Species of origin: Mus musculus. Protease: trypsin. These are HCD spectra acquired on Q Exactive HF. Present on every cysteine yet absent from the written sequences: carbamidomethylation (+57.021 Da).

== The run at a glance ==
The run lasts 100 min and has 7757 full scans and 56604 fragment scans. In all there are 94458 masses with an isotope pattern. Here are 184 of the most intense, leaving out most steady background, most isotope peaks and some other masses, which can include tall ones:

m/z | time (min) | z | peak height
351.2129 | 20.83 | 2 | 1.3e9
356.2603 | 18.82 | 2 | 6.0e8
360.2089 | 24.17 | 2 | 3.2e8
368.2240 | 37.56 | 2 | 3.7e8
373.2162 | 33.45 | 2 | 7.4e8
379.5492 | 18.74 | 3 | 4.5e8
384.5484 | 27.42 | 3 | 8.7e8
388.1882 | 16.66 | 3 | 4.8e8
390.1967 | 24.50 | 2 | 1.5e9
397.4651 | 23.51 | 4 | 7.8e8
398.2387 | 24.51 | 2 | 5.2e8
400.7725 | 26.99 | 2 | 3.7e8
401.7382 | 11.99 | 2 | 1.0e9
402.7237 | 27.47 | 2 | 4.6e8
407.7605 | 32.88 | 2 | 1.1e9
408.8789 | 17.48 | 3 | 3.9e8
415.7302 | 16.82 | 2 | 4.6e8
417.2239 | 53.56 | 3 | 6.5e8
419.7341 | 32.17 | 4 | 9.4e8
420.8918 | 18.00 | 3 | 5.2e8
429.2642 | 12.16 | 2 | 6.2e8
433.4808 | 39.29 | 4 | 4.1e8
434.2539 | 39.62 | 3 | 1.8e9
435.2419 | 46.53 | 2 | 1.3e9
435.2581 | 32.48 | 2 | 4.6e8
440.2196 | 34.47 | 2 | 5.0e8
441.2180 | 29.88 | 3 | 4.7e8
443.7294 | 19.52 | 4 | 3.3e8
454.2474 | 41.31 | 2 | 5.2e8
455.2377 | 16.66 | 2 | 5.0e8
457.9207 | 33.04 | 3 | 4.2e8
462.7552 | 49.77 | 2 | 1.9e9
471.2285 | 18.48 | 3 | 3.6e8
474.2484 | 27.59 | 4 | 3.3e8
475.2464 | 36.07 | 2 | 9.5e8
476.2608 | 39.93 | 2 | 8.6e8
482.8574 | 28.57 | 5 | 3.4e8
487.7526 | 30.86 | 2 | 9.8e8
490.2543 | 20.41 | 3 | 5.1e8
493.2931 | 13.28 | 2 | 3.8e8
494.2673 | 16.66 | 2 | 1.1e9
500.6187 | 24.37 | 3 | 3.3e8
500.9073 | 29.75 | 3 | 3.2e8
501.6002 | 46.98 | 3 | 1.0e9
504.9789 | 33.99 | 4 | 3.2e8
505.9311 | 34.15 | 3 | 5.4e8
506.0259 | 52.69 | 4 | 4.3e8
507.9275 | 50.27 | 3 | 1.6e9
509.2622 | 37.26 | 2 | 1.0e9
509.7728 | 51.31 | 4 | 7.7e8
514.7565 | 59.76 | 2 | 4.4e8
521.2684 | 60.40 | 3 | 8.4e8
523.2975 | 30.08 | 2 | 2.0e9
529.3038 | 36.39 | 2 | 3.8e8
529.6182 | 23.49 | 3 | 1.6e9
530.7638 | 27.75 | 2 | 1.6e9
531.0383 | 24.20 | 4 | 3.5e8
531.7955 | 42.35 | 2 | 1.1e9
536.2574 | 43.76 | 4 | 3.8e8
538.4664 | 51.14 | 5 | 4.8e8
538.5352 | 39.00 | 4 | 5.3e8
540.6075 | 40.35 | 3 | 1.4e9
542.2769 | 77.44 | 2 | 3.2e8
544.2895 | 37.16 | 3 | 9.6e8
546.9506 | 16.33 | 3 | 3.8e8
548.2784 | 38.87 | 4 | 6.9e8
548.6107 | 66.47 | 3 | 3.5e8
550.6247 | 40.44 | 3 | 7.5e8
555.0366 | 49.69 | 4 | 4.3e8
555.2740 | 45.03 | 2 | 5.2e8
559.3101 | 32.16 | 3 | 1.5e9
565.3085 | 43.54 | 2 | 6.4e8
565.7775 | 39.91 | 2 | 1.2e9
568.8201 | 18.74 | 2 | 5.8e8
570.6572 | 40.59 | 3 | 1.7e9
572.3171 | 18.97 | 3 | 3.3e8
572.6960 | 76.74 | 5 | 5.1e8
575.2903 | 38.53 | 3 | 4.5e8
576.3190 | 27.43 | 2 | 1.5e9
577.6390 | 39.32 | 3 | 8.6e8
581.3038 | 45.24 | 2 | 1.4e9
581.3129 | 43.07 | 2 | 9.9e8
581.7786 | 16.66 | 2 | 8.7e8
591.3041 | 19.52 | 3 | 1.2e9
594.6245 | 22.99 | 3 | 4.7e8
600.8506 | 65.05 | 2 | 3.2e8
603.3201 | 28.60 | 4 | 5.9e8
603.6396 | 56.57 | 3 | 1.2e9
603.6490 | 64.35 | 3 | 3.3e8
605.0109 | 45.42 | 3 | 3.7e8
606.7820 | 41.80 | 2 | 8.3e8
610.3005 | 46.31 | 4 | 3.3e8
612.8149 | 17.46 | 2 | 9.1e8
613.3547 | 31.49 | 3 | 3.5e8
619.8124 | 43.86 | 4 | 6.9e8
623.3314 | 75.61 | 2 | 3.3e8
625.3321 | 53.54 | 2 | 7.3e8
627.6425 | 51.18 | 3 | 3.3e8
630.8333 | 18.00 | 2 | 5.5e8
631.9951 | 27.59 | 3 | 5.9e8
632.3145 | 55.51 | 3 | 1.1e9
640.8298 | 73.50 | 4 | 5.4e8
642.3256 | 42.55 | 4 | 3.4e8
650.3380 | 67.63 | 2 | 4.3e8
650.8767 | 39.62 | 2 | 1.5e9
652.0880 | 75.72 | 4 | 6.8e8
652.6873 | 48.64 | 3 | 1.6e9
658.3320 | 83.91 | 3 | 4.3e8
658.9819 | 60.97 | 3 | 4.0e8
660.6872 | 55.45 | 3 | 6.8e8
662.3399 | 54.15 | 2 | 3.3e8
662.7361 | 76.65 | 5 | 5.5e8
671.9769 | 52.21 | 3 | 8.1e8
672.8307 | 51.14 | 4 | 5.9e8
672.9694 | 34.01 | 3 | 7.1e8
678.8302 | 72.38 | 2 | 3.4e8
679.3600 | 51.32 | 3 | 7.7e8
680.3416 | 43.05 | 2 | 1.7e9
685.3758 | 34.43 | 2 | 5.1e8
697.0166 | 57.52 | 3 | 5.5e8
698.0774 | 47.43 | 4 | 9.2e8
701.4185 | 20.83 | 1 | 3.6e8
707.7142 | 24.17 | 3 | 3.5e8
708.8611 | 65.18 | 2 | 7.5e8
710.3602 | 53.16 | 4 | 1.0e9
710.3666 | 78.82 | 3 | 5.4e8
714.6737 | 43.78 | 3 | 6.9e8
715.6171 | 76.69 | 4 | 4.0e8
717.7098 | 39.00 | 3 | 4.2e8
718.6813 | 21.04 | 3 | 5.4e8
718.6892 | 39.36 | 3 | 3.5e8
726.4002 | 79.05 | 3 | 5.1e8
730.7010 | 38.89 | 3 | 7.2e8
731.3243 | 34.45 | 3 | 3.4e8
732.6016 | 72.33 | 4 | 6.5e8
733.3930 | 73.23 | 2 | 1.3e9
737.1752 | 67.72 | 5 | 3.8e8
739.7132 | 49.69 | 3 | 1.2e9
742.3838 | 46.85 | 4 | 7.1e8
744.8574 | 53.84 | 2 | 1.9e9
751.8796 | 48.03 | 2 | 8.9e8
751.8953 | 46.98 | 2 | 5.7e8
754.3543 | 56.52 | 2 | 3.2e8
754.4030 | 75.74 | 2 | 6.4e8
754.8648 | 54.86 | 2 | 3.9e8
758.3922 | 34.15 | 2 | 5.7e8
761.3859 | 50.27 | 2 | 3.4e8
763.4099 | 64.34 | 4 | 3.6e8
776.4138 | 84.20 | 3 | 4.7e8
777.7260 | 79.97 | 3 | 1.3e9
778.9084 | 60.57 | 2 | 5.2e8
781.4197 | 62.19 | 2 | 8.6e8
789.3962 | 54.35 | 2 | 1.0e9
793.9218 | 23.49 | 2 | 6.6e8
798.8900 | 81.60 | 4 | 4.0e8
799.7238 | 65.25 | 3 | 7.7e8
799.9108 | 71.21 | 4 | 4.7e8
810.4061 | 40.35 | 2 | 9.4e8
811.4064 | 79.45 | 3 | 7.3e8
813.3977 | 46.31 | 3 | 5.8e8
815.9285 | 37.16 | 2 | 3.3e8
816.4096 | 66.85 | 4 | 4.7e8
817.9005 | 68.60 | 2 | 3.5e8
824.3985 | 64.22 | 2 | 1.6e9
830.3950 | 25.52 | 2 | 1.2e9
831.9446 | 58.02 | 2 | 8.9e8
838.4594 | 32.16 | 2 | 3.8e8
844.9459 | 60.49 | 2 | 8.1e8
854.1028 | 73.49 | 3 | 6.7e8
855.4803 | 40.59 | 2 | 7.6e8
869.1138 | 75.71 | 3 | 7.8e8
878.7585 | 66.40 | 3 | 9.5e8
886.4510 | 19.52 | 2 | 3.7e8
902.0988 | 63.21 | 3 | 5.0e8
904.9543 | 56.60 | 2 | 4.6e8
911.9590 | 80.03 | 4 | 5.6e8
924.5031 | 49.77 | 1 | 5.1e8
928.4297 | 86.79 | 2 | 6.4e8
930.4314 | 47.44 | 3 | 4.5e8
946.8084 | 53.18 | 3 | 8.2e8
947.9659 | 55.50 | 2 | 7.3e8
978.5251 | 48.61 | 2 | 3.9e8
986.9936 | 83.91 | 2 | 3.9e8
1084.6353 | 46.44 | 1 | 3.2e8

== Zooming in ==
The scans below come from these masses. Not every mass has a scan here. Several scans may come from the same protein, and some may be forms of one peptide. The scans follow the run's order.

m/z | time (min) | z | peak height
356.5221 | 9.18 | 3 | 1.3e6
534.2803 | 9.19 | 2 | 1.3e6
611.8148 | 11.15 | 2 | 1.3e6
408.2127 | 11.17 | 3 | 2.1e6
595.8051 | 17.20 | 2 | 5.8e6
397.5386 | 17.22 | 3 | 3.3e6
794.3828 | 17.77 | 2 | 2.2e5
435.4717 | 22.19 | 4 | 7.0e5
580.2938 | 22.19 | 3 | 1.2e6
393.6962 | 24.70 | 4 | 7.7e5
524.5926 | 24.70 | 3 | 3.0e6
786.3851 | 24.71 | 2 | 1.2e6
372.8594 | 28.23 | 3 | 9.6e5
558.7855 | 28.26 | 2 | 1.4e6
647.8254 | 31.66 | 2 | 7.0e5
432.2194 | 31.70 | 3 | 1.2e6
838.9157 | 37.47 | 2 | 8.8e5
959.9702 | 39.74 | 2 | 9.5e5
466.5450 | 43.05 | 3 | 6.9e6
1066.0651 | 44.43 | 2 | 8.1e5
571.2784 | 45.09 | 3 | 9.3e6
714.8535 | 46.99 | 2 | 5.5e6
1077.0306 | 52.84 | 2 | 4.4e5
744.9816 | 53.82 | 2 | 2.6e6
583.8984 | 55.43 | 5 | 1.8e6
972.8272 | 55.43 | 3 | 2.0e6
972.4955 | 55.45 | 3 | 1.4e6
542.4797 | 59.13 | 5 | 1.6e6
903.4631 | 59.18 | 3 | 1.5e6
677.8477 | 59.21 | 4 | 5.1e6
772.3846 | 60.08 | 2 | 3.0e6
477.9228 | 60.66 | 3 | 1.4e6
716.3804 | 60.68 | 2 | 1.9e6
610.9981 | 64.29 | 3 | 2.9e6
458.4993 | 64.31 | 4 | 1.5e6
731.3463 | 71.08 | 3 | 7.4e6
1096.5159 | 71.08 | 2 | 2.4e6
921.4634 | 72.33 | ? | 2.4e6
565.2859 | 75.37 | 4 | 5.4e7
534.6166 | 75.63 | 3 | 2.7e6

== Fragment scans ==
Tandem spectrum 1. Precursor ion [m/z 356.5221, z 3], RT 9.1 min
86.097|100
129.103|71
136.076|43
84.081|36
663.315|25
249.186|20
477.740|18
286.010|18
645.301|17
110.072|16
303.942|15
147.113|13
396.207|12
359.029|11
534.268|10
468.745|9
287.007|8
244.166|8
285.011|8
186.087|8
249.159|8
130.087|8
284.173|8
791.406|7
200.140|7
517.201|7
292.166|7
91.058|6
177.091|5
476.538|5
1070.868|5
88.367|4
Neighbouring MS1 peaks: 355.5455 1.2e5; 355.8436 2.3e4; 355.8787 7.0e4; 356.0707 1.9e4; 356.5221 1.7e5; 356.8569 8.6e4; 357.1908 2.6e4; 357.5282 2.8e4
Likeliest peptide: LYKESYHK
Confidence: near certain
Source protein: Nebulin (Neb, A0A571BF58)
Marked peaks: 84.08 (imm(K-NH3)) | 86.10 (imm(L/I)) | 110.07 (imm(H)) | 129.10 (y1-H2O) | 130.09 (y1-NH3) | 136.08 (imm(Y)) | 147.11 (y1) | 249.16 (a2) | 284.17 (y2) | 292.17 (int. YK) | 396.21 (y6^2) | 477.74 (y7^2) | 534.27 (y4) | 645.30 (y5-H2O) | 663.32 (y5) | 791.41 (y6)

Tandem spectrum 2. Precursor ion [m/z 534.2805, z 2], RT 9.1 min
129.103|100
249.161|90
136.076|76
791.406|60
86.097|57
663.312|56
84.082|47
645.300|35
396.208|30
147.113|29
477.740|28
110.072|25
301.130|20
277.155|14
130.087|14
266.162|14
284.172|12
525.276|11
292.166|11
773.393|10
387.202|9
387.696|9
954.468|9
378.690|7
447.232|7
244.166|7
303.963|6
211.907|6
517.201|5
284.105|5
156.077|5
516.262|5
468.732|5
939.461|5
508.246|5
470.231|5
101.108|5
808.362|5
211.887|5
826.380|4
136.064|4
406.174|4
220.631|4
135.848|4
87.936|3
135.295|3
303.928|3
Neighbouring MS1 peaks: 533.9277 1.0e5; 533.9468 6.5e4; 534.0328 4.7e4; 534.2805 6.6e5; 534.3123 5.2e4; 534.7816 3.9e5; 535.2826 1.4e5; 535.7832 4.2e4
Same neutral mass as scan 1, in a different charge state and at about the same time. Recurring here: scan 1's y1, y2, y5, y6, y6^2 and y7^2.
Likeliest peptide: LYKESYHK
Confidence: near certain
Source protein: Nebulin (Neb, A0A571BF58)
Marked peaks: 84.08 (imm(K-NH3)) | 86.10 (imm(L/I)) | 101.11 (imm(K)) | 110.07 (imm(H)) | 129.10 (y1-H2O) | 130.09 (y1-NH3) | 136.08 (imm(Y)) | 147.11 (y1) | 249.16 (a2) | 266.16 (y2-H2O) | 277.16 (b2) | 284.17 (y2) | 292.17 (int. YK) | 301.13 (int. YH) | 387.20 (y6-H2O^2) | 387.70 (y6-NH3^2) | 396.21 (y6^2) | 447.23 (y3) | 468.73 (y7-H2O^2) | 477.74 (y7^2) | 516.26 (y4-H2O) | 517.20 (int. ESYH) | 525.28 (p-H2O^2) | 645.30 (y5-H2O) | 663.31 (y5) | 773.39 (y6-H2O) | 791.41 (y6) | 954.47 (y7)

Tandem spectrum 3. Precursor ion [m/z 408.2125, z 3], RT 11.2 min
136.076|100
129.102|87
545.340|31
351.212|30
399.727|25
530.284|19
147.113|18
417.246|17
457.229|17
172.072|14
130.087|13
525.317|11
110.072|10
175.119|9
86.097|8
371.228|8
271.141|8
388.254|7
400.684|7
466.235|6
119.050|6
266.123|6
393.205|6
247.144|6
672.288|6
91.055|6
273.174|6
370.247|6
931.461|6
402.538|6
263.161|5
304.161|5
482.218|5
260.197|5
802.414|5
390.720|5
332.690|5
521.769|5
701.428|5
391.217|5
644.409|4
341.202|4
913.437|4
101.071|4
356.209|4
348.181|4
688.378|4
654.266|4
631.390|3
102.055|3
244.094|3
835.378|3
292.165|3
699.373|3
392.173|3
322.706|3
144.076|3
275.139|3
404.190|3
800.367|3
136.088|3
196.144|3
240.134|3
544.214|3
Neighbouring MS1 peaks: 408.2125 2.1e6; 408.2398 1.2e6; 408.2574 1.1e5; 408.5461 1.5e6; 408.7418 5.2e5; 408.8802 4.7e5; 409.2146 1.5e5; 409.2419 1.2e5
Likeliest peptide: YKENYHQIK
Confidence: near certain
Source protein: Nebulin (Neb, A0A571BF58)
Marked peaks: 86.10 (imm(L/I)) | 101.07 (imm(Q)) | 102.06 (imm(E)) | 110.07 (imm(H)) | 129.10 (y1-H2O) | 130.09 (y1-NH3) | 136.08 (imm(Y)) | 147.11 (y1) | 244.09 (int. EN) | 260.20 (y2) | 263.16 (y4^2) | 266.12 (int. HQ) | 275.14 (b2-NH3) | 292.17 (b2) | 370.25 (y3-H2O) | 371.23 (y3-NH3) | 388.25 (y3) | 393.21 (y6-NH3^2) | 402.54 (p-NH3^3) | 457.23 (y7-H2O^2) | 466.24 (y7^2) | 482.22 (b7^2) | 521.77 (y8-NH3^2) | 525.32 (y4) | 530.28 (y8^2) | 544.21 (int. ENYH) | 688.38 (y5) | 802.41 (y6) | 835.38 (b6) | 931.46 (y7)
Apparently also in the isolation window: NGVKIER, charge 2, m/z 408.24; its peaks: 172.07 (b2) | 175.12 (y1) | 271.14 (b3) | 304.16 (y2) | 417.25 (y3) | 545.34 (y4) | 644.41 (y5) | 701.43 (y6)

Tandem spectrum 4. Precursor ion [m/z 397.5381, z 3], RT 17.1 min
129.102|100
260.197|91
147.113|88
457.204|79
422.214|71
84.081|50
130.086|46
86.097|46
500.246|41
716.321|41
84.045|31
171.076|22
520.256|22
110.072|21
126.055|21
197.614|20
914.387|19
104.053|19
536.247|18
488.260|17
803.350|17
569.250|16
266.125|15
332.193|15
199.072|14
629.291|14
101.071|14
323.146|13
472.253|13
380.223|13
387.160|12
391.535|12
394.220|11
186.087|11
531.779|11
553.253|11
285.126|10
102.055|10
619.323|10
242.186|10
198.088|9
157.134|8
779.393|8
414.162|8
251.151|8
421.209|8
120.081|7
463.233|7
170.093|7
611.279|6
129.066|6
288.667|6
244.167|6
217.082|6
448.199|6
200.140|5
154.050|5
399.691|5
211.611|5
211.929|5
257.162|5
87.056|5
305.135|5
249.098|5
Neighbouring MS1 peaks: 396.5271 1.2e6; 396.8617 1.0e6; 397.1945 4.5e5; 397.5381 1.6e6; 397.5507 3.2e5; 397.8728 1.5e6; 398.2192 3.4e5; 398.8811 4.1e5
Likeliest peptide: QSSEIRDDIK
Confidence: near certain
Source protein: Nebulin (Neb, A0A571BF58)
Marked peaks: 84.05 (imm(E-H2O)) | 84.08 (imm(K-NH3)) | 86.10 (imm(L/I)) | 101.07 (a1) | 102.06 (imm(E)) | 129.10 (y1-H2O) | 130.09 (y1-NH3) | 147.11 (y1) | 198.09 (b2-H2O) | 199.07 (b2-NH3) | 242.19 (y2-H2O) | 260.20 (y2) | 380.22 (y6^2) | 387.16 (int. RDD) | 391.54 (p-H2O^3) | 399.69 (b7-H2O^2) | 414.16 (b4-H2O) | 457.20 (b8-H2O^2) | 488.26 (y8^2) | 500.25 (int. IRDD) | 531.78 (y9^2) | 914.39 (b8-NH3)

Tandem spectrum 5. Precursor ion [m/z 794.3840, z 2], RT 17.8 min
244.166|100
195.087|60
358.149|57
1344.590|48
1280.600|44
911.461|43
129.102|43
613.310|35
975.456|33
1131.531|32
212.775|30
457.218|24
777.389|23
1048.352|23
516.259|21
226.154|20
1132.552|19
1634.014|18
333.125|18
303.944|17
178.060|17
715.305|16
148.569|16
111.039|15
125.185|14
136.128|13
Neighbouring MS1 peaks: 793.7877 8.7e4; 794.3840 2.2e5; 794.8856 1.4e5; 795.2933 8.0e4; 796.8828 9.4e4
Likeliest peptide: GHYVGVPTM(ox)RDDPK
Confidence: very likely
Source protein: Nebulin (Neb, A0A571BF58)
Marked peaks: 129.10 (y1-H2O) | 195.09 (b2) | 226.15 (y2-H2O) | 244.17 (y2) | 358.15 (b3) | 457.22 (b4) | 613.31 (b6) | 911.46 (y8-CH4SO) | 975.46 (y8) | 1131.53 (y10) | 1280.60 (b12-CH4SO) | 1344.59 (b12)

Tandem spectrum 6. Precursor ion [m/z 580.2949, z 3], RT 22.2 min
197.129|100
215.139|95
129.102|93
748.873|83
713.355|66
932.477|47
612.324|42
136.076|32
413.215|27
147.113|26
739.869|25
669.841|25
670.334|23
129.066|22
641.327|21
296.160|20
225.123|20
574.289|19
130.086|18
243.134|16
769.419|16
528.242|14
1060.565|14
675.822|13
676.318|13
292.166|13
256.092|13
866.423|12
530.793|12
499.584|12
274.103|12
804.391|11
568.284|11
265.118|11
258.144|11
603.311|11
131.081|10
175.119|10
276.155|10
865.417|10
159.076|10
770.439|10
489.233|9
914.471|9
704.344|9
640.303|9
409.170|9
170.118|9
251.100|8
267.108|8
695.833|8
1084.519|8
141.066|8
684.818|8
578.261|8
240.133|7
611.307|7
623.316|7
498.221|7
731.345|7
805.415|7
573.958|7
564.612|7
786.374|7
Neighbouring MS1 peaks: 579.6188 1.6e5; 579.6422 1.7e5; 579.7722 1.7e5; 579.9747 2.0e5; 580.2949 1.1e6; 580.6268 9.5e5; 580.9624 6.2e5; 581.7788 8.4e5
Likeliest peptide: EIASDYKYKLDHEK
Confidence: near certain
Source protein: Nebulin (Neb, A0A571BF58)
Marked peaks: 129.10 (y1-H2O) | 130.09 (y1-NH3) | 131.08 (int. AS-CO) | 136.08 (imm(Y)) | 141.07 (int. AS-H2O) | 147.11 (y1) | 159.08 (int. AS) | 215.14 (a2) | 225.12 (b2-H2O) | 243.13 (b2) | 256.09 (int. ASD-H2O) | 258.14 (y2-H2O) | 267.11 (int. HE) | 274.10 (int. ASD) | 276.16 (y2) | 292.17 (int. YK) | 296.16 (b3-H2O) | 413.22 (y3) | 498.22 (b5-H2O) | 499.58 (y12^3) | 528.24 (y4) | 530.79 (y8^2) | 574.29 (p-H2O^3) | 612.32 (y9^2) | 623.32 (y5-H2O) | 641.33 (y5) | 669.84 (y10^2) | 704.34 (y11-H2O^2) | 713.36 (y11^2) | 739.87 (y12-H2O^2) | 748.87 (y12^2) | 769.42 (y6) | 805.42 (y13^2) | 914.47 (y7-H2O) | 932.48 (y7)

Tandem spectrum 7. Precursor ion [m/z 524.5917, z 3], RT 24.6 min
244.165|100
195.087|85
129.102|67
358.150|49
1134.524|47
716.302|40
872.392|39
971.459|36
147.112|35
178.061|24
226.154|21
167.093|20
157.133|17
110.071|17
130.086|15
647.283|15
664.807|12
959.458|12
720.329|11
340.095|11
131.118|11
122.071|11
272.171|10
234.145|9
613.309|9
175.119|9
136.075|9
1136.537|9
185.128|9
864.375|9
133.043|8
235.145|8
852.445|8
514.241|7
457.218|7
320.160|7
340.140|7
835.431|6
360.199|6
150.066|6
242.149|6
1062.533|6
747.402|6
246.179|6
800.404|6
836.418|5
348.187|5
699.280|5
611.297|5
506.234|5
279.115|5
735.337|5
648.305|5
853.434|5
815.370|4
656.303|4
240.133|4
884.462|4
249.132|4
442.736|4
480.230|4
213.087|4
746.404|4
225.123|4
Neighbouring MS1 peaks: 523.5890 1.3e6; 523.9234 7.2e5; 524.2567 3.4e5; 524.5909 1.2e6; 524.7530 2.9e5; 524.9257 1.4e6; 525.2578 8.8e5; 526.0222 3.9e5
Against scan 5, the neutral mass is about 16.00 Da lighter. Shared peaks include scan 5's b2, b3, b4, b6 and y2. Shifted by that mass: scan 5's y8 to 959.46.
Likeliest peptide: GHYVGVPTMRDDPK
Confidence: near certain
Source protein: Nebulin (Neb, A0A571BF58)
Marked peaks: 110.07 (imm(H)) | 129.10 (y1-H2O) | 130.09 (y1-NH3) | 136.08 (imm(Y)) | 147.11 (y1) | 167.09 (a2) | 195.09 (b2) | 213.09 (int. DP) | 226.15 (y2-H2O) | 244.17 (y2) | 320.16 (int. YVG) | 340.14 (b3-H2O) | 358.15 (b3) | 457.22 (b4) | 480.23 (y8^2) | 514.24 (b5) | 613.31 (b6) | 664.81 (b12^2) | 716.30 (int. PTMRDD) | 959.46 (y8)

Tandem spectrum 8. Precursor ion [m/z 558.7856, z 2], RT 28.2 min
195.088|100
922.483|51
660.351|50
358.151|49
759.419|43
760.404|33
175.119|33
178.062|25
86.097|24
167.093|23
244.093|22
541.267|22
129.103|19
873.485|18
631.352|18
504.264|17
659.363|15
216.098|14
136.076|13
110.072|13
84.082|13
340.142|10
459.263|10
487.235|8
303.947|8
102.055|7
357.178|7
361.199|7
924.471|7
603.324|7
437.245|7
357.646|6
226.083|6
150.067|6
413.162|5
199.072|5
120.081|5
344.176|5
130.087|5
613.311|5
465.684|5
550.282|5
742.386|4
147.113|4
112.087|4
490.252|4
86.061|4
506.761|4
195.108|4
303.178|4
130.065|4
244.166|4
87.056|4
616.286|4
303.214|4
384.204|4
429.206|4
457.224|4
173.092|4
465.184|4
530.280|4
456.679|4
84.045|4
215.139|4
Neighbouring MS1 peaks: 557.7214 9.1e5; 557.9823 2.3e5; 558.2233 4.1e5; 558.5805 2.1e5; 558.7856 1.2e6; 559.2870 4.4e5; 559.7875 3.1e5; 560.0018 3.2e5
Compared with scan 7, the neutral mass is about 455.20 Da lighter. Recurring here: that scan's b2, b3, b4 and b6. Moved by the same mass: that scan's y8 to 504.26 (y4 here).
Likeliest peptide: GHYVGVPTMR
Confidence: near certain
Source protein: Nebulin (Neb, A0A571BF58)
Marked peaks: 110.07 (imm(H)) | 112.09 (imm(R-NH3)) | 136.08 (imm(Y)) | 167.09 (a2) | 175.12 (y1) | 195.09 (b2) | 340.14 (b3-H2O) | 358.15 (b3) | 457.22 (b4) | 487.24 (y4-NH3) | 504.26 (y4) | 530.28 (y9^2) | 603.32 (y5) | 613.31 (b6) | 660.35 (y6) | 742.39 (y7-NH3) | 759.42 (y7) | 922.48 (y8)

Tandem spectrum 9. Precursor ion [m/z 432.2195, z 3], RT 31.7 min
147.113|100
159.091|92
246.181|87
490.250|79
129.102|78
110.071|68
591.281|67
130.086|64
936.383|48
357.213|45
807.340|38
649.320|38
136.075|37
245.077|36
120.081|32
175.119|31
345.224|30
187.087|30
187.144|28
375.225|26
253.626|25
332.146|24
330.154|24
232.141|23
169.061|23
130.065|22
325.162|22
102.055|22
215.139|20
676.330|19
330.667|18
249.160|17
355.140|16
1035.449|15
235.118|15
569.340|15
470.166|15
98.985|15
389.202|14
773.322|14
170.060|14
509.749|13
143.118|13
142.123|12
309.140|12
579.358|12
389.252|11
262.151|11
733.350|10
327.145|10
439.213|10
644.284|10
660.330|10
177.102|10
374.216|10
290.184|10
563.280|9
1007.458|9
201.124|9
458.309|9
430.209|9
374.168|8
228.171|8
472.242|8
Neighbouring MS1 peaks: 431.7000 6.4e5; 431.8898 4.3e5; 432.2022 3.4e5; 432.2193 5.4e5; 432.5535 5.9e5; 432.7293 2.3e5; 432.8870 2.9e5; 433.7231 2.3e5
Likeliest peptide: LYREGWDEVK
Confidence: near certain
Source protein: Nebulin (Neb, A0A571BF58)
Marked peaks: 102.06 (imm(E)) | 129.10 (y1-H2O) | 130.09 (y1-NH3) | 136.08 (imm(Y)) | 147.11 (y1) | 159.09 (imm(W)) | 228.17 (y2-H2O) | 245.08 (int. DE) | 246.18 (y2) | 249.16 (a2) | 330.15 (y5-NH3^2) | 357.21 (y3-H2O) | 375.23 (y3) | 472.24 (y4-H2O) | 490.25 (y4) | 509.75 (y8^2) | 591.28 (y9^2) | 676.33 (y5) | 733.35 (y6)

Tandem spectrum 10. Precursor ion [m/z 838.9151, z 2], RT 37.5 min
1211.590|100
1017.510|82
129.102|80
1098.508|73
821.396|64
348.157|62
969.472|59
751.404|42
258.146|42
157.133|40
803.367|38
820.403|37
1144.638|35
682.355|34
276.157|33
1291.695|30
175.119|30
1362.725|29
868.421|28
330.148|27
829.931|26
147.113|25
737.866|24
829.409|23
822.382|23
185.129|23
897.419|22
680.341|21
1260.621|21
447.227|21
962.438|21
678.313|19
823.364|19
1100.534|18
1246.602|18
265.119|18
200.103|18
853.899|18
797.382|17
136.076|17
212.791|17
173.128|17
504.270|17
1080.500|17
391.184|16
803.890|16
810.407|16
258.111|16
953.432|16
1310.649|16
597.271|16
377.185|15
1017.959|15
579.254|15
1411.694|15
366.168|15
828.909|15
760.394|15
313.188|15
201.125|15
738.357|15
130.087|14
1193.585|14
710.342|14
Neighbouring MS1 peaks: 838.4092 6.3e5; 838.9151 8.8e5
Likeliest peptide: YTTVLETADYDRTK picked at isotope +1
Confidence: near certain
Source protein: Nebulin (Neb, A0A571BF58)
Marked peaks: 129.10 (y1-H2O) | 130.09 (y1-NH3) | 136.08 (imm(Y)) | 147.11 (y1) | 265.12 (b2) | 348.16 (b3-H2O) | 366.17 (b3) | 447.23 (b4-H2O) | 682.36 (y5) | 797.38 (y6) | 829.41 (p-H2O^2) | 868.42 (y7) | 969.47 (y8) | 1080.50 (y9-H2O) | 1098.51 (y9) | 1193.59 (y10-H2O) | 1211.59 (y10)

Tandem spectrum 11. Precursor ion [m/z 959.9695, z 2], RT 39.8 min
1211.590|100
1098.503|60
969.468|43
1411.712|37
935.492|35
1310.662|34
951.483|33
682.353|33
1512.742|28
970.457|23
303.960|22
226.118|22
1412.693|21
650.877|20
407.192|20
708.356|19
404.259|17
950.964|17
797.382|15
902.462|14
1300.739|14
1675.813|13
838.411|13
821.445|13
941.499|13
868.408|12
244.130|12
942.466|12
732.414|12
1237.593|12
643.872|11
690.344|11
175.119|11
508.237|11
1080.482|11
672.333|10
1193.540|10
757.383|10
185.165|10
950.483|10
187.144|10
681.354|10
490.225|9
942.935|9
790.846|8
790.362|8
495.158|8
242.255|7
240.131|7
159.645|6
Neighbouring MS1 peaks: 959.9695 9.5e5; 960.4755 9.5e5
Likeliest peptide: DKYTTVLETADYDRTK
Confidence: near certain
Source protein: Nebulin (Neb, A0A571BF58)
Marked peaks: 226.12 (b2-H2O) | 244.13 (b2) | 404.26 (y3) | 407.19 (b3) | 490.23 (b4-H2O) | 508.24 (b4) | 682.35 (y5) | 690.34 (b6-H2O) | 708.36 (b6) | 797.38 (y6) | 821.45 (b7) | 838.41 (y14^2) | 868.41 (y7) | 902.46 (y15^2) | 950.48 (b8) | 950.96 (p-H2O^2) | 969.47 (y8) | 1080.48 (y9-H2O) | 1098.50 (y9) | 1211.59 (y10) | 1237.59 (b11) | 1310.66 (y11) | 1411.71 (y12) | 1512.74 (y13) | 1675.81 (y14)

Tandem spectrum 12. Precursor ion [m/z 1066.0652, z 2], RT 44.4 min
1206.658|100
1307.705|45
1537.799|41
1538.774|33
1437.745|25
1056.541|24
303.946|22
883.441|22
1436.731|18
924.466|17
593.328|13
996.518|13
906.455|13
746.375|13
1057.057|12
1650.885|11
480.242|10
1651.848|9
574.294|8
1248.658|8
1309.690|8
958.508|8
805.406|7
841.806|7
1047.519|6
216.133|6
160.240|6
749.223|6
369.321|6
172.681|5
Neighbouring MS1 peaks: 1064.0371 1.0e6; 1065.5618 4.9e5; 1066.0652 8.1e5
Likeliest peptide: SKYTLTETPLLHTAQEAAR picked at isotope +1
Confidence: near certain
Source protein: Nebulin (Neb, A0A571BF58)
Marked peaks: 216.13 (b2) | 480.24 (b4) | 574.29 (y5) | 593.33 (b5) | 746.38 (y7) | 805.41 (b7-H2O) | 883.44 (y8) | 906.46 (b8-H2O) | 924.47 (b8) | 996.52 (y9) | 1056.54 (p-H2O^2) | 1057.06 (p-NH3^2) | 1206.66 (y11) | 1307.71 (y12) | 1436.73 (y13) | 1437.75 (y13 iso1) | 1537.80 (y14) | 1650.89 (y15)

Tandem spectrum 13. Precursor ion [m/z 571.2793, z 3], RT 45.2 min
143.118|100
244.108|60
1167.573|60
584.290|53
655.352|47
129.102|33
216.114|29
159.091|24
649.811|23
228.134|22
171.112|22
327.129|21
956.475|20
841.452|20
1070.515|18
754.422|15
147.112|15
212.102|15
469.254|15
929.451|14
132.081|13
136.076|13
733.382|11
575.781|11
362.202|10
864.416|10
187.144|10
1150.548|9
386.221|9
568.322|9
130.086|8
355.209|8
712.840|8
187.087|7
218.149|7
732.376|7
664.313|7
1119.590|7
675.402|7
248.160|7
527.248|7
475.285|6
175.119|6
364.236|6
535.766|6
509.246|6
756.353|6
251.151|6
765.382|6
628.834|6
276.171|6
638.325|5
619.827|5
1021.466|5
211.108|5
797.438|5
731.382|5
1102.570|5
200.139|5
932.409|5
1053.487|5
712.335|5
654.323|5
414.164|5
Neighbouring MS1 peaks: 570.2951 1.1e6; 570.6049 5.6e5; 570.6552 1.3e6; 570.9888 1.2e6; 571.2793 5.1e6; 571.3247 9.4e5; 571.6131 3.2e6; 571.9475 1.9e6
Likeliest peptide: GIGWMPNDSVSVNHAK
Confidence: near certain
Source protein: Nebulin (Neb, A0A571BF58)
Marked peaks: 129.10 (y1-H2O) | 130.09 (y1-NH3) | 143.12 (a2) | 147.11 (y1) | 159.09 (imm(W)) | 171.11 (b2) | 200.14 (a3) | 212.10 (int. PN) | 216.11 (int. GW-CO) | 218.15 (y2) | 228.13 (b3) | 244.11 (int. GW) | 327.13 (int. PND) | 355.21 (y3) | 414.16 (int. PNDS) | 469.25 (y4) | 527.25 (b5-H2O) | 535.77 (y10^2) | 568.32 (y5) | 575.78 (y11-NH3^2) | 584.29 (y11^2) | 638.33 (y6-NH3) | 649.81 (y12^2) | 655.35 (y6) | 754.42 (y7) | 756.35 (b7) | 841.45 (y8) | 956.48 (y9) | 1053.49 (y10-NH3) | 1070.52 (y10) | 1150.55 (y11-NH3) | 1167.57 (y11)

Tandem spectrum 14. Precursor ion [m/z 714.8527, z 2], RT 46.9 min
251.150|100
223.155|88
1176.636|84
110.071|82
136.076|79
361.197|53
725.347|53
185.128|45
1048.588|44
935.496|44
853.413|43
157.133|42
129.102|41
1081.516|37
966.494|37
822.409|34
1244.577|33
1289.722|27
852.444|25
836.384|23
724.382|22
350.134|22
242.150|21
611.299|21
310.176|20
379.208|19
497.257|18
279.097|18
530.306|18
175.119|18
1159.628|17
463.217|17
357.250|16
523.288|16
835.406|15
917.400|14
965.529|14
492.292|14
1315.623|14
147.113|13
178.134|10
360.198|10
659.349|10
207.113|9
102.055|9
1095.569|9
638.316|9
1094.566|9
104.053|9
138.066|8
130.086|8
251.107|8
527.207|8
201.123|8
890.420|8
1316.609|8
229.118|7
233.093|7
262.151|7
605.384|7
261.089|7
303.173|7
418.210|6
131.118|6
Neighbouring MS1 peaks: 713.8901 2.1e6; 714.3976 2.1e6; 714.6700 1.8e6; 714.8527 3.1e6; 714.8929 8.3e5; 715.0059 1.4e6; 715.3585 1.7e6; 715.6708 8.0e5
Likeliest peptide: IAYDLQSDNVYK
Confidence: near certain
Source protein: Nebulin (Neb, A0A571BF58)
Marked peaks: 129.10 (y1-H2O) | 130.09 (y1-NH3) | 136.08 (imm(Y)) | 147.11 (y1) | 157.13 (a2) | 185.13 (b2) | 310.18 (y2) | 350.13 (int. AYD) | 463.22 (b4) | 523.29 (y4) | 638.32 (y5) | 725.35 (y6) | 835.41 (y7-H2O) | 836.38 (y7-NH3) | 853.41 (y7) | 966.49 (y8) | 1081.52 (y9) | 1244.58 (y10) | 1315.62 (y11)
Apparently also in the isolation window: HLQIIYEINQR, charge 2, m/z 713.89; its peaks: 175.12 (y1) | 251.15 (b2) | 379.21 (b3) | 492.29 (b4) | 530.31 (y4) | 659.35 (y5) | 822.41 (y6) | 935.50 (y7) | 1176.64 (y9) | 1289.72 (y10)

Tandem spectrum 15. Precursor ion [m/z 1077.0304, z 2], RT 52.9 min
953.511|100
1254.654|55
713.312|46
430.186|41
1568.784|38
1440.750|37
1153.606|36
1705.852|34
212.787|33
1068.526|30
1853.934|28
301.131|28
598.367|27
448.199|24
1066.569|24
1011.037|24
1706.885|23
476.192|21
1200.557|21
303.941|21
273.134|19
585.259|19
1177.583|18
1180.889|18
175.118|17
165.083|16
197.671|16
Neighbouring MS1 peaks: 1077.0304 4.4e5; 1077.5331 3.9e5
Likeliest peptide: HYFHQWTSLPEEPNVIR
Confidence: near certain
Source protein: Nebulin (Neb, A0A571BF58)
Marked peaks: 175.12 (y1) | 273.13 (a2) | 301.13 (b2) | 430.19 (b3-H2O) | 448.20 (b3) | 585.26 (b4) | 598.37 (y5) | 713.31 (b5) | 953.51 (y8) | 1066.57 (y9) | 1068.53 (p-NH3^2) | 1153.61 (y10) | 1200.56 (b9) | 1254.65 (y11) | 1440.75 (y12) | 1568.78 (y13) | 1705.85 (y14)

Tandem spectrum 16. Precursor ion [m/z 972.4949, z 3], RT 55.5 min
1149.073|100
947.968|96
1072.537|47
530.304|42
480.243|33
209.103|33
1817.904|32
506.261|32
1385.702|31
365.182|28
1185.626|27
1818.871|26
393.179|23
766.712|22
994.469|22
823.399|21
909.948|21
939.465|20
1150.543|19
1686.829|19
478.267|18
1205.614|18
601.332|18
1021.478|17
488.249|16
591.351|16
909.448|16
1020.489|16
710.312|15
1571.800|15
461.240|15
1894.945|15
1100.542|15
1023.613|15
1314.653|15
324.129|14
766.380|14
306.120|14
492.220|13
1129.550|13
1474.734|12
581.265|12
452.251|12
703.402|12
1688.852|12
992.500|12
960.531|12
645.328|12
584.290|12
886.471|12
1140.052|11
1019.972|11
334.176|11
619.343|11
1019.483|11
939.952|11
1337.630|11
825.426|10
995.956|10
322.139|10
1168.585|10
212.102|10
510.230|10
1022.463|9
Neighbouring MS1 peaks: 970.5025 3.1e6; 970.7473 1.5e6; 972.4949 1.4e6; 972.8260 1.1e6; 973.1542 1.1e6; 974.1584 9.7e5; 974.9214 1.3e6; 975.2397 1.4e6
Likeliest peptide: ATGYILPPDAVPFVHAHHSSDVQSELK
Confidence: very likely
Source protein: Nebulin (Neb, A0A571BF58)
Marked peaks: 212.10 (b3-H2O) | 322.14 (int. TGY) | 334.18 (int. GYI) | 365.18 (a4) | 393.18 (b4) | 478.27 (a5) | 480.24 (int. PPDAV) | 488.25 (b5-H2O) | 506.26 (b5) | 591.35 (a6) | 601.33 (b6-H2O) | 619.34 (b6) | 703.40 (y6) | 825.43 (b16^2) | 909.45 (y16^2) | 909.95 (y16^2 iso1) | 992.50 (y9) | 1100.54 (y20^2) | 1129.55 (y10) | 1140.05 (y21-H2O^2) | 1149.07 (y21^2) | 1205.61 (y22^2) | 1337.63 (y12) | 1817.90 (y16)

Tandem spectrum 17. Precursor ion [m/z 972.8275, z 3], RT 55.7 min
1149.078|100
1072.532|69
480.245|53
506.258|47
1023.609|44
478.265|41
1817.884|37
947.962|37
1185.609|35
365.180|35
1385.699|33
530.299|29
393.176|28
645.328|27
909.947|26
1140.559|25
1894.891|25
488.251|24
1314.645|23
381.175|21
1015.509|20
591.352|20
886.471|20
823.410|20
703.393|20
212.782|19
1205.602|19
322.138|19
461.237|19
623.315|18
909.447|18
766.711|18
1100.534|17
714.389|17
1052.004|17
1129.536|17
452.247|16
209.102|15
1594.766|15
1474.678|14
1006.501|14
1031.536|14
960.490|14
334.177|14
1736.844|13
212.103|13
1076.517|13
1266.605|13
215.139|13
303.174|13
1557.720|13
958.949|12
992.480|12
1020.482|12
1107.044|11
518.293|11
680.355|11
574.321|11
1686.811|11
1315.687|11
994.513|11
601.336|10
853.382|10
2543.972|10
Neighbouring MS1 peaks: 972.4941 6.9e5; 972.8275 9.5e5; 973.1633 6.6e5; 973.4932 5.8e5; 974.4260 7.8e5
Likeliest peptide: ATGYILPPDAVPFVHAHHSSDVQSELK picked at isotope +1
Confidence: very likely
Source protein: Nebulin (Neb, A0A571BF58)
Marked peaks: 212.10 (b3-H2O) | 322.14 (int. TGY) | 334.18 (int. GYI) | 365.18 (a4) | 381.18 (int. PPDA) | 393.18 (b4) | 478.27 (a5) | 480.25 (int. PPDAV) | 488.25 (b5-H2O) | 506.26 (b5) | 601.34 (b6-H2O) | 703.39 (y6) | 909.45 (y16^2) | 909.95 (y16^2 iso1) | 992.48 (y9) | 994.51 (y18^2) | 1052.00 (y19^2) | 1100.53 (y20^2) | 1107.04 (b21^2) | 1129.54 (y10) | 1140.56 (y21-NH3^2) | 1149.08 (y21^2) | 1205.60 (y22^2) | 1266.61 (y11) | 1474.68 (y13) | 1817.88 (y16)

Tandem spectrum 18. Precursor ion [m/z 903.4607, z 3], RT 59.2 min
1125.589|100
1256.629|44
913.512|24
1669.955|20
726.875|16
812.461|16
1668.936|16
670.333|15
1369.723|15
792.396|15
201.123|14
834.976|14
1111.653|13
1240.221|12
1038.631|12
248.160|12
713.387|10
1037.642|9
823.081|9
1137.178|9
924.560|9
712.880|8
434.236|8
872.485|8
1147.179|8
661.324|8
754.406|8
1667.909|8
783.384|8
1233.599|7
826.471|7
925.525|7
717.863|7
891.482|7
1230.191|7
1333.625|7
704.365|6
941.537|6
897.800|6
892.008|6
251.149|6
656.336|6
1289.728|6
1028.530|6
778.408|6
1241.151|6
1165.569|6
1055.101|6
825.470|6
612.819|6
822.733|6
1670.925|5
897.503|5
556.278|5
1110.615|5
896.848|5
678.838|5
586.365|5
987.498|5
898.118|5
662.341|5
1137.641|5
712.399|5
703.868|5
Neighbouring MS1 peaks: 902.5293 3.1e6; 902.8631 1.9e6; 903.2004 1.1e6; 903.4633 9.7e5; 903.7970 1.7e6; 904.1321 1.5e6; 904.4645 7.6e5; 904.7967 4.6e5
Likeliest peptide: EVWDKDKTSIHIMPDTPEINLAR
Confidence: very likely
Source protein: Nebulin (Neb, A0A571BF58)
Marked peaks: 201.12 (a2) | 251.15 (int. IH) | 586.37 (y5) | 661.32 (b11-H2O^2) | 670.33 (b11^2) | 726.88 (b12^2) | 783.38 (b13-H2O^2) | 792.40 (b13^2) | 812.46 (y7) | 913.51 (y8) | 1028.53 (y9) | 1125.59 (y10) | 1256.63 (y11) | 1369.72 (y12)

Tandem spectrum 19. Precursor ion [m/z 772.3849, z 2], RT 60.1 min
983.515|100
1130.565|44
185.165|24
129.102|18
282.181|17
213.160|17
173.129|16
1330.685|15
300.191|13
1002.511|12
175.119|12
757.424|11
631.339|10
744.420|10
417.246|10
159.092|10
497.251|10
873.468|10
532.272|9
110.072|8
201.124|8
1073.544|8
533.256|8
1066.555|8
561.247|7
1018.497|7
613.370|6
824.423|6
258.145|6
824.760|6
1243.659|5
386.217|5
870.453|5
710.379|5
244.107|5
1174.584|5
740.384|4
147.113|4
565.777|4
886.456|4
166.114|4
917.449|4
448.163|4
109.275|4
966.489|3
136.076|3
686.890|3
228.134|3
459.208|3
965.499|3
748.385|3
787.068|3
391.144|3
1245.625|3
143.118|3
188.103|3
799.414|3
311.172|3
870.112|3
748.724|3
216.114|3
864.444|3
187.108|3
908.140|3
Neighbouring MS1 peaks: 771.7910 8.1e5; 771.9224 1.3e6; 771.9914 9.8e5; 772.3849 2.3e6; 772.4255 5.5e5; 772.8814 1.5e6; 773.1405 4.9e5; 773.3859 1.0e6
Likeliest peptide: GIGWM(ox)PEGSPEVLR
Confidence: near certain
Source protein: Nebulin (Neb, A0A571BF58)
Marked peaks: 143.12 (a2) | 159.09 (imm(W)) | 175.12 (y1) | 228.13 (b3) | 391.14 (int. GWM(ox)) | 497.25 (b5-CH4SO) | 533.26 (a5) | 561.25 (b5) | 565.78 (y10^2) | 613.37 (y5) | 740.38 (y7-NH3) | 757.42 (y7) | 886.46 (y8) | 965.50 (y9-H2O) | 966.49 (y9-NH3) | 983.52 (y9) | 1066.56 (y10-CH4SO) | 1130.57 (y10)

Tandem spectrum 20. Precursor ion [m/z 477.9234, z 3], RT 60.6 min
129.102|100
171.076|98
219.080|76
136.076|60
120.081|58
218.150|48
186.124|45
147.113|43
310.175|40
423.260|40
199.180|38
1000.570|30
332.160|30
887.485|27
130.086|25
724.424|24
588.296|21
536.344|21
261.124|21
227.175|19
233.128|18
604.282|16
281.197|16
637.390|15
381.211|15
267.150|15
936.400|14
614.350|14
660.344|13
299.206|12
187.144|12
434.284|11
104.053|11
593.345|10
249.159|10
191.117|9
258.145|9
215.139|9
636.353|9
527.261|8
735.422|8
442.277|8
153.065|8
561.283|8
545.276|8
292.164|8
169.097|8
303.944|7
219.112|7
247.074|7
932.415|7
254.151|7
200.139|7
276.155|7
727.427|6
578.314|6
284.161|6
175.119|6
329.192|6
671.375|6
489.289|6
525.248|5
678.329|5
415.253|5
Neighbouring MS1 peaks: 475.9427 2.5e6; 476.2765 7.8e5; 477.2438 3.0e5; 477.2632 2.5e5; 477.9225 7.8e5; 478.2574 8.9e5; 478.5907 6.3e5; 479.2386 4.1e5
Likeliest peptide: DMGKLYSTILYK
Confidence: near certain
Source protein: Nebulin (Neb, A0A571BF58)
Marked peaks: 104.05 (imm(M)) | 129.10 (y1-H2O) | 130.09 (y1-NH3) | 136.08 (imm(Y)) | 147.11 (y1) | 219.08 (a2) | 247.07 (b2) | 292.16 (y2-H2O) | 299.21 (int. GKL) | 310.18 (y2) | 415.25 (int. STIL) | 423.26 (y3) | 527.26 (b5-H2O) | 536.34 (y4) | 545.28 (b5) | 593.35 (y10^2) | 637.39 (y5) | 724.42 (y6) | 887.49 (y7) | 1000.57 (y8)

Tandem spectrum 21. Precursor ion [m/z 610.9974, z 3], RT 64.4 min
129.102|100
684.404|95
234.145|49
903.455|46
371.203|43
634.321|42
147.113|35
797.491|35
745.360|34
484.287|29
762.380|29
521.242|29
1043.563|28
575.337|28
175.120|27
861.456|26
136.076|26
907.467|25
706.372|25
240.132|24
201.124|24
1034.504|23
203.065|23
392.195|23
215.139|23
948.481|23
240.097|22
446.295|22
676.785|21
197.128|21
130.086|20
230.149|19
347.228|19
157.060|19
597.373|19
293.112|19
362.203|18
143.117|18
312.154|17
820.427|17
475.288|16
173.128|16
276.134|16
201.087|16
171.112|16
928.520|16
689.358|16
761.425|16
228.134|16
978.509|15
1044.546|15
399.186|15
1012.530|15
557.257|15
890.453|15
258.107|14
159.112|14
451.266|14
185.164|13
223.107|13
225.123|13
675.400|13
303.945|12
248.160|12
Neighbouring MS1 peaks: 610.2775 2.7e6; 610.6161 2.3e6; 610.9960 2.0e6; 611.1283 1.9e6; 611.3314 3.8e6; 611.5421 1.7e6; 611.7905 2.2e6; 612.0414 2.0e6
Likeliest peptide: TKFQSPVDMLSILHSK
Confidence: near certain
Source protein: Nebulin (Neb, A0A571BF58)
Marked peaks: 129.10 (y1-H2O) | 130.09 (y1-NH3) | 147.11 (y1) | 230.15 (b2) | 234.15 (y2) | 312.15 (int. PVD) | 371.20 (y3) | 399.19 (int. SPVD) | 451.27 (int. SILH) | 484.29 (y4) | 597.37 (y5) | 684.40 (y6) | 689.36 (b6) | 797.49 (y7) | 903.46 (b8) | 928.52 (y8) | 1034.50 (b9) | 1043.56 (y9)
Apparently also in the isolation window: SDSGEYELSVQIENMK, charge 3, m/z 610.28; its peaks: 203.07 (b2) | 392.20 (y3) | 521.24 (y4) | 634.32 (y5) | 762.38 (y6) | 948.48 (y8)

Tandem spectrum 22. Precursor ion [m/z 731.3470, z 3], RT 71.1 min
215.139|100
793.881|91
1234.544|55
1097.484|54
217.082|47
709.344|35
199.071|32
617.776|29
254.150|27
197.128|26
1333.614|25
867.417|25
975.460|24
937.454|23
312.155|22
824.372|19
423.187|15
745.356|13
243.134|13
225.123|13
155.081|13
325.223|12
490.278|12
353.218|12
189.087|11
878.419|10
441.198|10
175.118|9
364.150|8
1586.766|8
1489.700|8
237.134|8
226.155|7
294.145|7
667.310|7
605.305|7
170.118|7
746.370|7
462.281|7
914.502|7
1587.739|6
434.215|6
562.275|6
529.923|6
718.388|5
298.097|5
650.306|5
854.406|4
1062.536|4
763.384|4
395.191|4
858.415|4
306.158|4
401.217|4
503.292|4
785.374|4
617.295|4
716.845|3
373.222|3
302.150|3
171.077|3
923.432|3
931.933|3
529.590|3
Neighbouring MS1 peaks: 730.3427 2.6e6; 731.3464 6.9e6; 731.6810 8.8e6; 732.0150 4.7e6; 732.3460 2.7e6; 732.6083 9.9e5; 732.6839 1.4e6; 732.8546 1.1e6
Likeliest peptide: EISEFPGVVHCLDFQQMR
Confidence: near certain
Source protein: Nebulin (Neb, A0A571BF58)
Marked peaks: 155.08 (int. PG) | 175.12 (y1) | 189.09 (int. SE-CO) | 199.07 (int. SE-H2O) | 215.14 (a2) | 217.08 (int. SE) | 225.12 (b2-H2O) | 237.13 (int. VH) | 243.13 (b2) | 254.15 (int. PGV) | 298.10 (int. HC) | 302.15 (int. FPG) | 306.16 (y2) | 312.16 (b3-H2O) | 353.22 (int. PGVV) | 364.15 (int. SEF) | 401.22 (int. FPGV) | 434.22 (y3) | 441.20 (b4-H2O) | 490.28 (int. PGVVH) | 562.28 (y4) | 617.78 (y9^2) | 650.31 (int. PGVVHC) | 667.31 (y10^2) | 709.34 (y5) | 716.85 (y11^2) | 745.36 (y12^2) | 785.37 (y13-NH3^2) | 793.88 (y13^2) | 824.37 (y6) | 858.42 (y14-H2O^2) | 867.42 (y14^2) | 923.43 (y15-NH3^2) | 931.93 (y15^2) | 937.45 (y7) | 975.46 (y16^2) | 1097.48 (y8) | 1234.54 (y9) | 1333.61 (y10) | 1489.70 (y12) | 1586.77 (y13)

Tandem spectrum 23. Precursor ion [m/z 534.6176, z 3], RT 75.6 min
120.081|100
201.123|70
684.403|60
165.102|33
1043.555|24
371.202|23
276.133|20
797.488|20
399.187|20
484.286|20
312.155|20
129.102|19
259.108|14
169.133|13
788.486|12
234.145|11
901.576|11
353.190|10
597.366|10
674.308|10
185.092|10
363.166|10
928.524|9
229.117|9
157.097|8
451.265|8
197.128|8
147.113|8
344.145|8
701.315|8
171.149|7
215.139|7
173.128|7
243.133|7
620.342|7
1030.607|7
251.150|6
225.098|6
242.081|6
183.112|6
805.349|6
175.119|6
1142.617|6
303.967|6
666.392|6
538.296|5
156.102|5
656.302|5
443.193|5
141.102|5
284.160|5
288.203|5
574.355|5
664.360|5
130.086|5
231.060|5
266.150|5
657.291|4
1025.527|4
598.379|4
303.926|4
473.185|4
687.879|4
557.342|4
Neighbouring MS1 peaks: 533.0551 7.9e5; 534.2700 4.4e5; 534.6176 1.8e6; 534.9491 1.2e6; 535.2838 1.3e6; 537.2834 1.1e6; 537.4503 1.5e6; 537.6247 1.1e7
Relative to scan 21, the neutral mass is about 229.14 Da lighter. The peaks in common include scan 21's y2, y3, y4, y5, y6, y7, y8 and y9. Moved by the same mass: that scan's b8 to 674.31 (b6 here), b9 to 805.35 (b7 here).
Likeliest peptide: FQSPVDMLSILHSK
Confidence: near certain
Source protein: Nebulin (Neb, A0A571BF58)
Marked peaks: 120.08 (imm(F)) | 129.10 (y1-H2O) | 130.09 (y1-NH3) | 147.11 (y1) | 157.10 (int. SP-CO) | 169.13 (int. PV-CO) | 173.13 (int. LS-CO) | 183.11 (int. LS-H2O) | 185.09 (int. SP) | 197.13 (int. PV) | 201.12 (int. LS) | 225.10 (int. HS) | 234.15 (y2) | 251.15 (int. LH) | 259.11 (b2-NH3) | 266.15 (int. SPV-H2O) | 276.13 (b2) | 284.16 (int. SPV) | 312.16 (int. PVD) | 353.19 (y3-H2O) | 363.17 (b3) | 371.20 (y3) | 399.19 (int. SPVD) | 443.19 (b4-NH3) | 451.27 (int. SILH) | 484.29 (y4) | 597.37 (y5) | 620.34 (y11^2) | 656.30 (b6-H2O) | 657.29 (b6-NH3) | 666.39 (y6-H2O) | 674.31 (b6) | 684.40 (y6) | 797.49 (y7) | 805.35 (b7) | 928.52 (y8) | 1025.53 (y9-H2O) | 1043.56 (y9) | 1142.62 (y10)
Apparently also in the isolation window: DIDDLELTLAKVEK, charge 3, m/z 534.62; its peaks: 229.12 (b2) | 344.15 (b3) | 574.36 (y5) | 788.49 (y7) | 1030.61 (y9)

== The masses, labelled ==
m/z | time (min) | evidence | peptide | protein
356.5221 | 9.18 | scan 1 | LYKESYHK | Neb
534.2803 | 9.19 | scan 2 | LYKESYHK | Neb
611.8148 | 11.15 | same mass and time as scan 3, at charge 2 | YKENYHQIK | Neb
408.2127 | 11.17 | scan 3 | YKENYHQIK | Neb
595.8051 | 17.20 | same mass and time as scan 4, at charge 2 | QSSEIRDDIK | Neb
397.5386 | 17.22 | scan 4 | QSSEIRDDIK | Neb
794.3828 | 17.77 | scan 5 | GHYVGVPTM(ox)RDDPK | Neb
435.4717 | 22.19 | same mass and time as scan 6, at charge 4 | EIASDYKYKLDHEK | Neb
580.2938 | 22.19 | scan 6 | EIASDYKYKLDHEK | Neb
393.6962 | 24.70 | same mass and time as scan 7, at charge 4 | GHYVGVPTMRDDPK | Neb
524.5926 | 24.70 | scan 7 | GHYVGVPTMRDDPK | Neb
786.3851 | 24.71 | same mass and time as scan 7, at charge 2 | GHYVGVPTMRDDPK | Neb
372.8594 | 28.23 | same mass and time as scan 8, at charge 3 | GHYVGVPTMR | Neb
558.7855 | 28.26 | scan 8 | GHYVGVPTMR | Neb
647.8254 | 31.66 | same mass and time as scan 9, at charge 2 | LYREGWDEVK | Neb
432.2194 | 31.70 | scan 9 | LYREGWDEVK | Neb
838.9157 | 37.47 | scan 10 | YTTVLETADYDRTK picked at isotope +1 | Neb
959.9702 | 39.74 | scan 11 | DKYTTVLETADYDRTK | Neb
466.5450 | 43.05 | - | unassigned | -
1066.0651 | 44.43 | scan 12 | SKYTLTETPLLHTAQEAAR picked at isotope +1 | Neb
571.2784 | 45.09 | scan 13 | GIGWMPNDSVSVNHAK | Neb
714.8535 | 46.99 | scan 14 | IAYDLQSDNVYK | Neb
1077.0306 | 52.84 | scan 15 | HYFHQWTSLPEEPNVIR | Neb
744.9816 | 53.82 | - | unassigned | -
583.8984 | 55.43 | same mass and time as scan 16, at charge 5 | ATGYILPPDAVPFVHAHHSSDVQSELK | Neb
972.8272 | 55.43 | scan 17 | ATGYILPPDAVPFVHAHHSSDVQSELK picked at isotope +1 | Neb
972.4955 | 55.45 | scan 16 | ATGYILPPDAVPFVHAHHSSDVQSELK | Neb
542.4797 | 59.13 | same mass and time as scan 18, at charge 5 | EVWDKDKTSIHIMPDTPEINLAR | Neb
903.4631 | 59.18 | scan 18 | EVWDKDKTSIHIMPDTPEINLAR | Neb
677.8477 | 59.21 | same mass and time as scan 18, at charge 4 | EVWDKDKTSIHIMPDTPEINLAR | Neb
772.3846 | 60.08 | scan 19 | GIGWM(ox)PEGSPEVLR | Neb
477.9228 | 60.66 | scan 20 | DMGKLYSTILYK | Neb
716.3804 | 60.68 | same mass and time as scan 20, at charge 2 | DMGKLYSTILYK | Neb
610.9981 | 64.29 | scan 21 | TKFQSPVDMLSILHSK | Neb
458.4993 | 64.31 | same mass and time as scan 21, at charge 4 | TKFQSPVDMLSILHSK | Neb
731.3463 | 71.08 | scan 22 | EISEFPGVVHCLDFQQMR | Neb
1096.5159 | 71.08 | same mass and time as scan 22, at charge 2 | EISEFPGVVHCLDFQQMR | Neb
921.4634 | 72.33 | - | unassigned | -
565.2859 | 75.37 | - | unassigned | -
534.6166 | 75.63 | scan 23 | FQSPVDMLSILHSK | Neb

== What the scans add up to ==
- Scans 1, 2, 3, 4, 5, 6, 7, 8, 9, 10, 11, 12, 13, 14, 15, 16, 17, 18, 19, 20, 21, 22 and 23: 20 peptides of Nebulin (Neb, A0A571BF58). These scans cover residues 4603-4616, 4664-4686, 4696-4705, 4725-4738, 4779-4794, 4845-4860, 4894-4903, 4913-4931, 4947-4973, 4983-4996, 5011-5018, 5068-5079, 5173-5184, 5235-5252, 5294-5310 and 5393-5417 of its 7523 residues.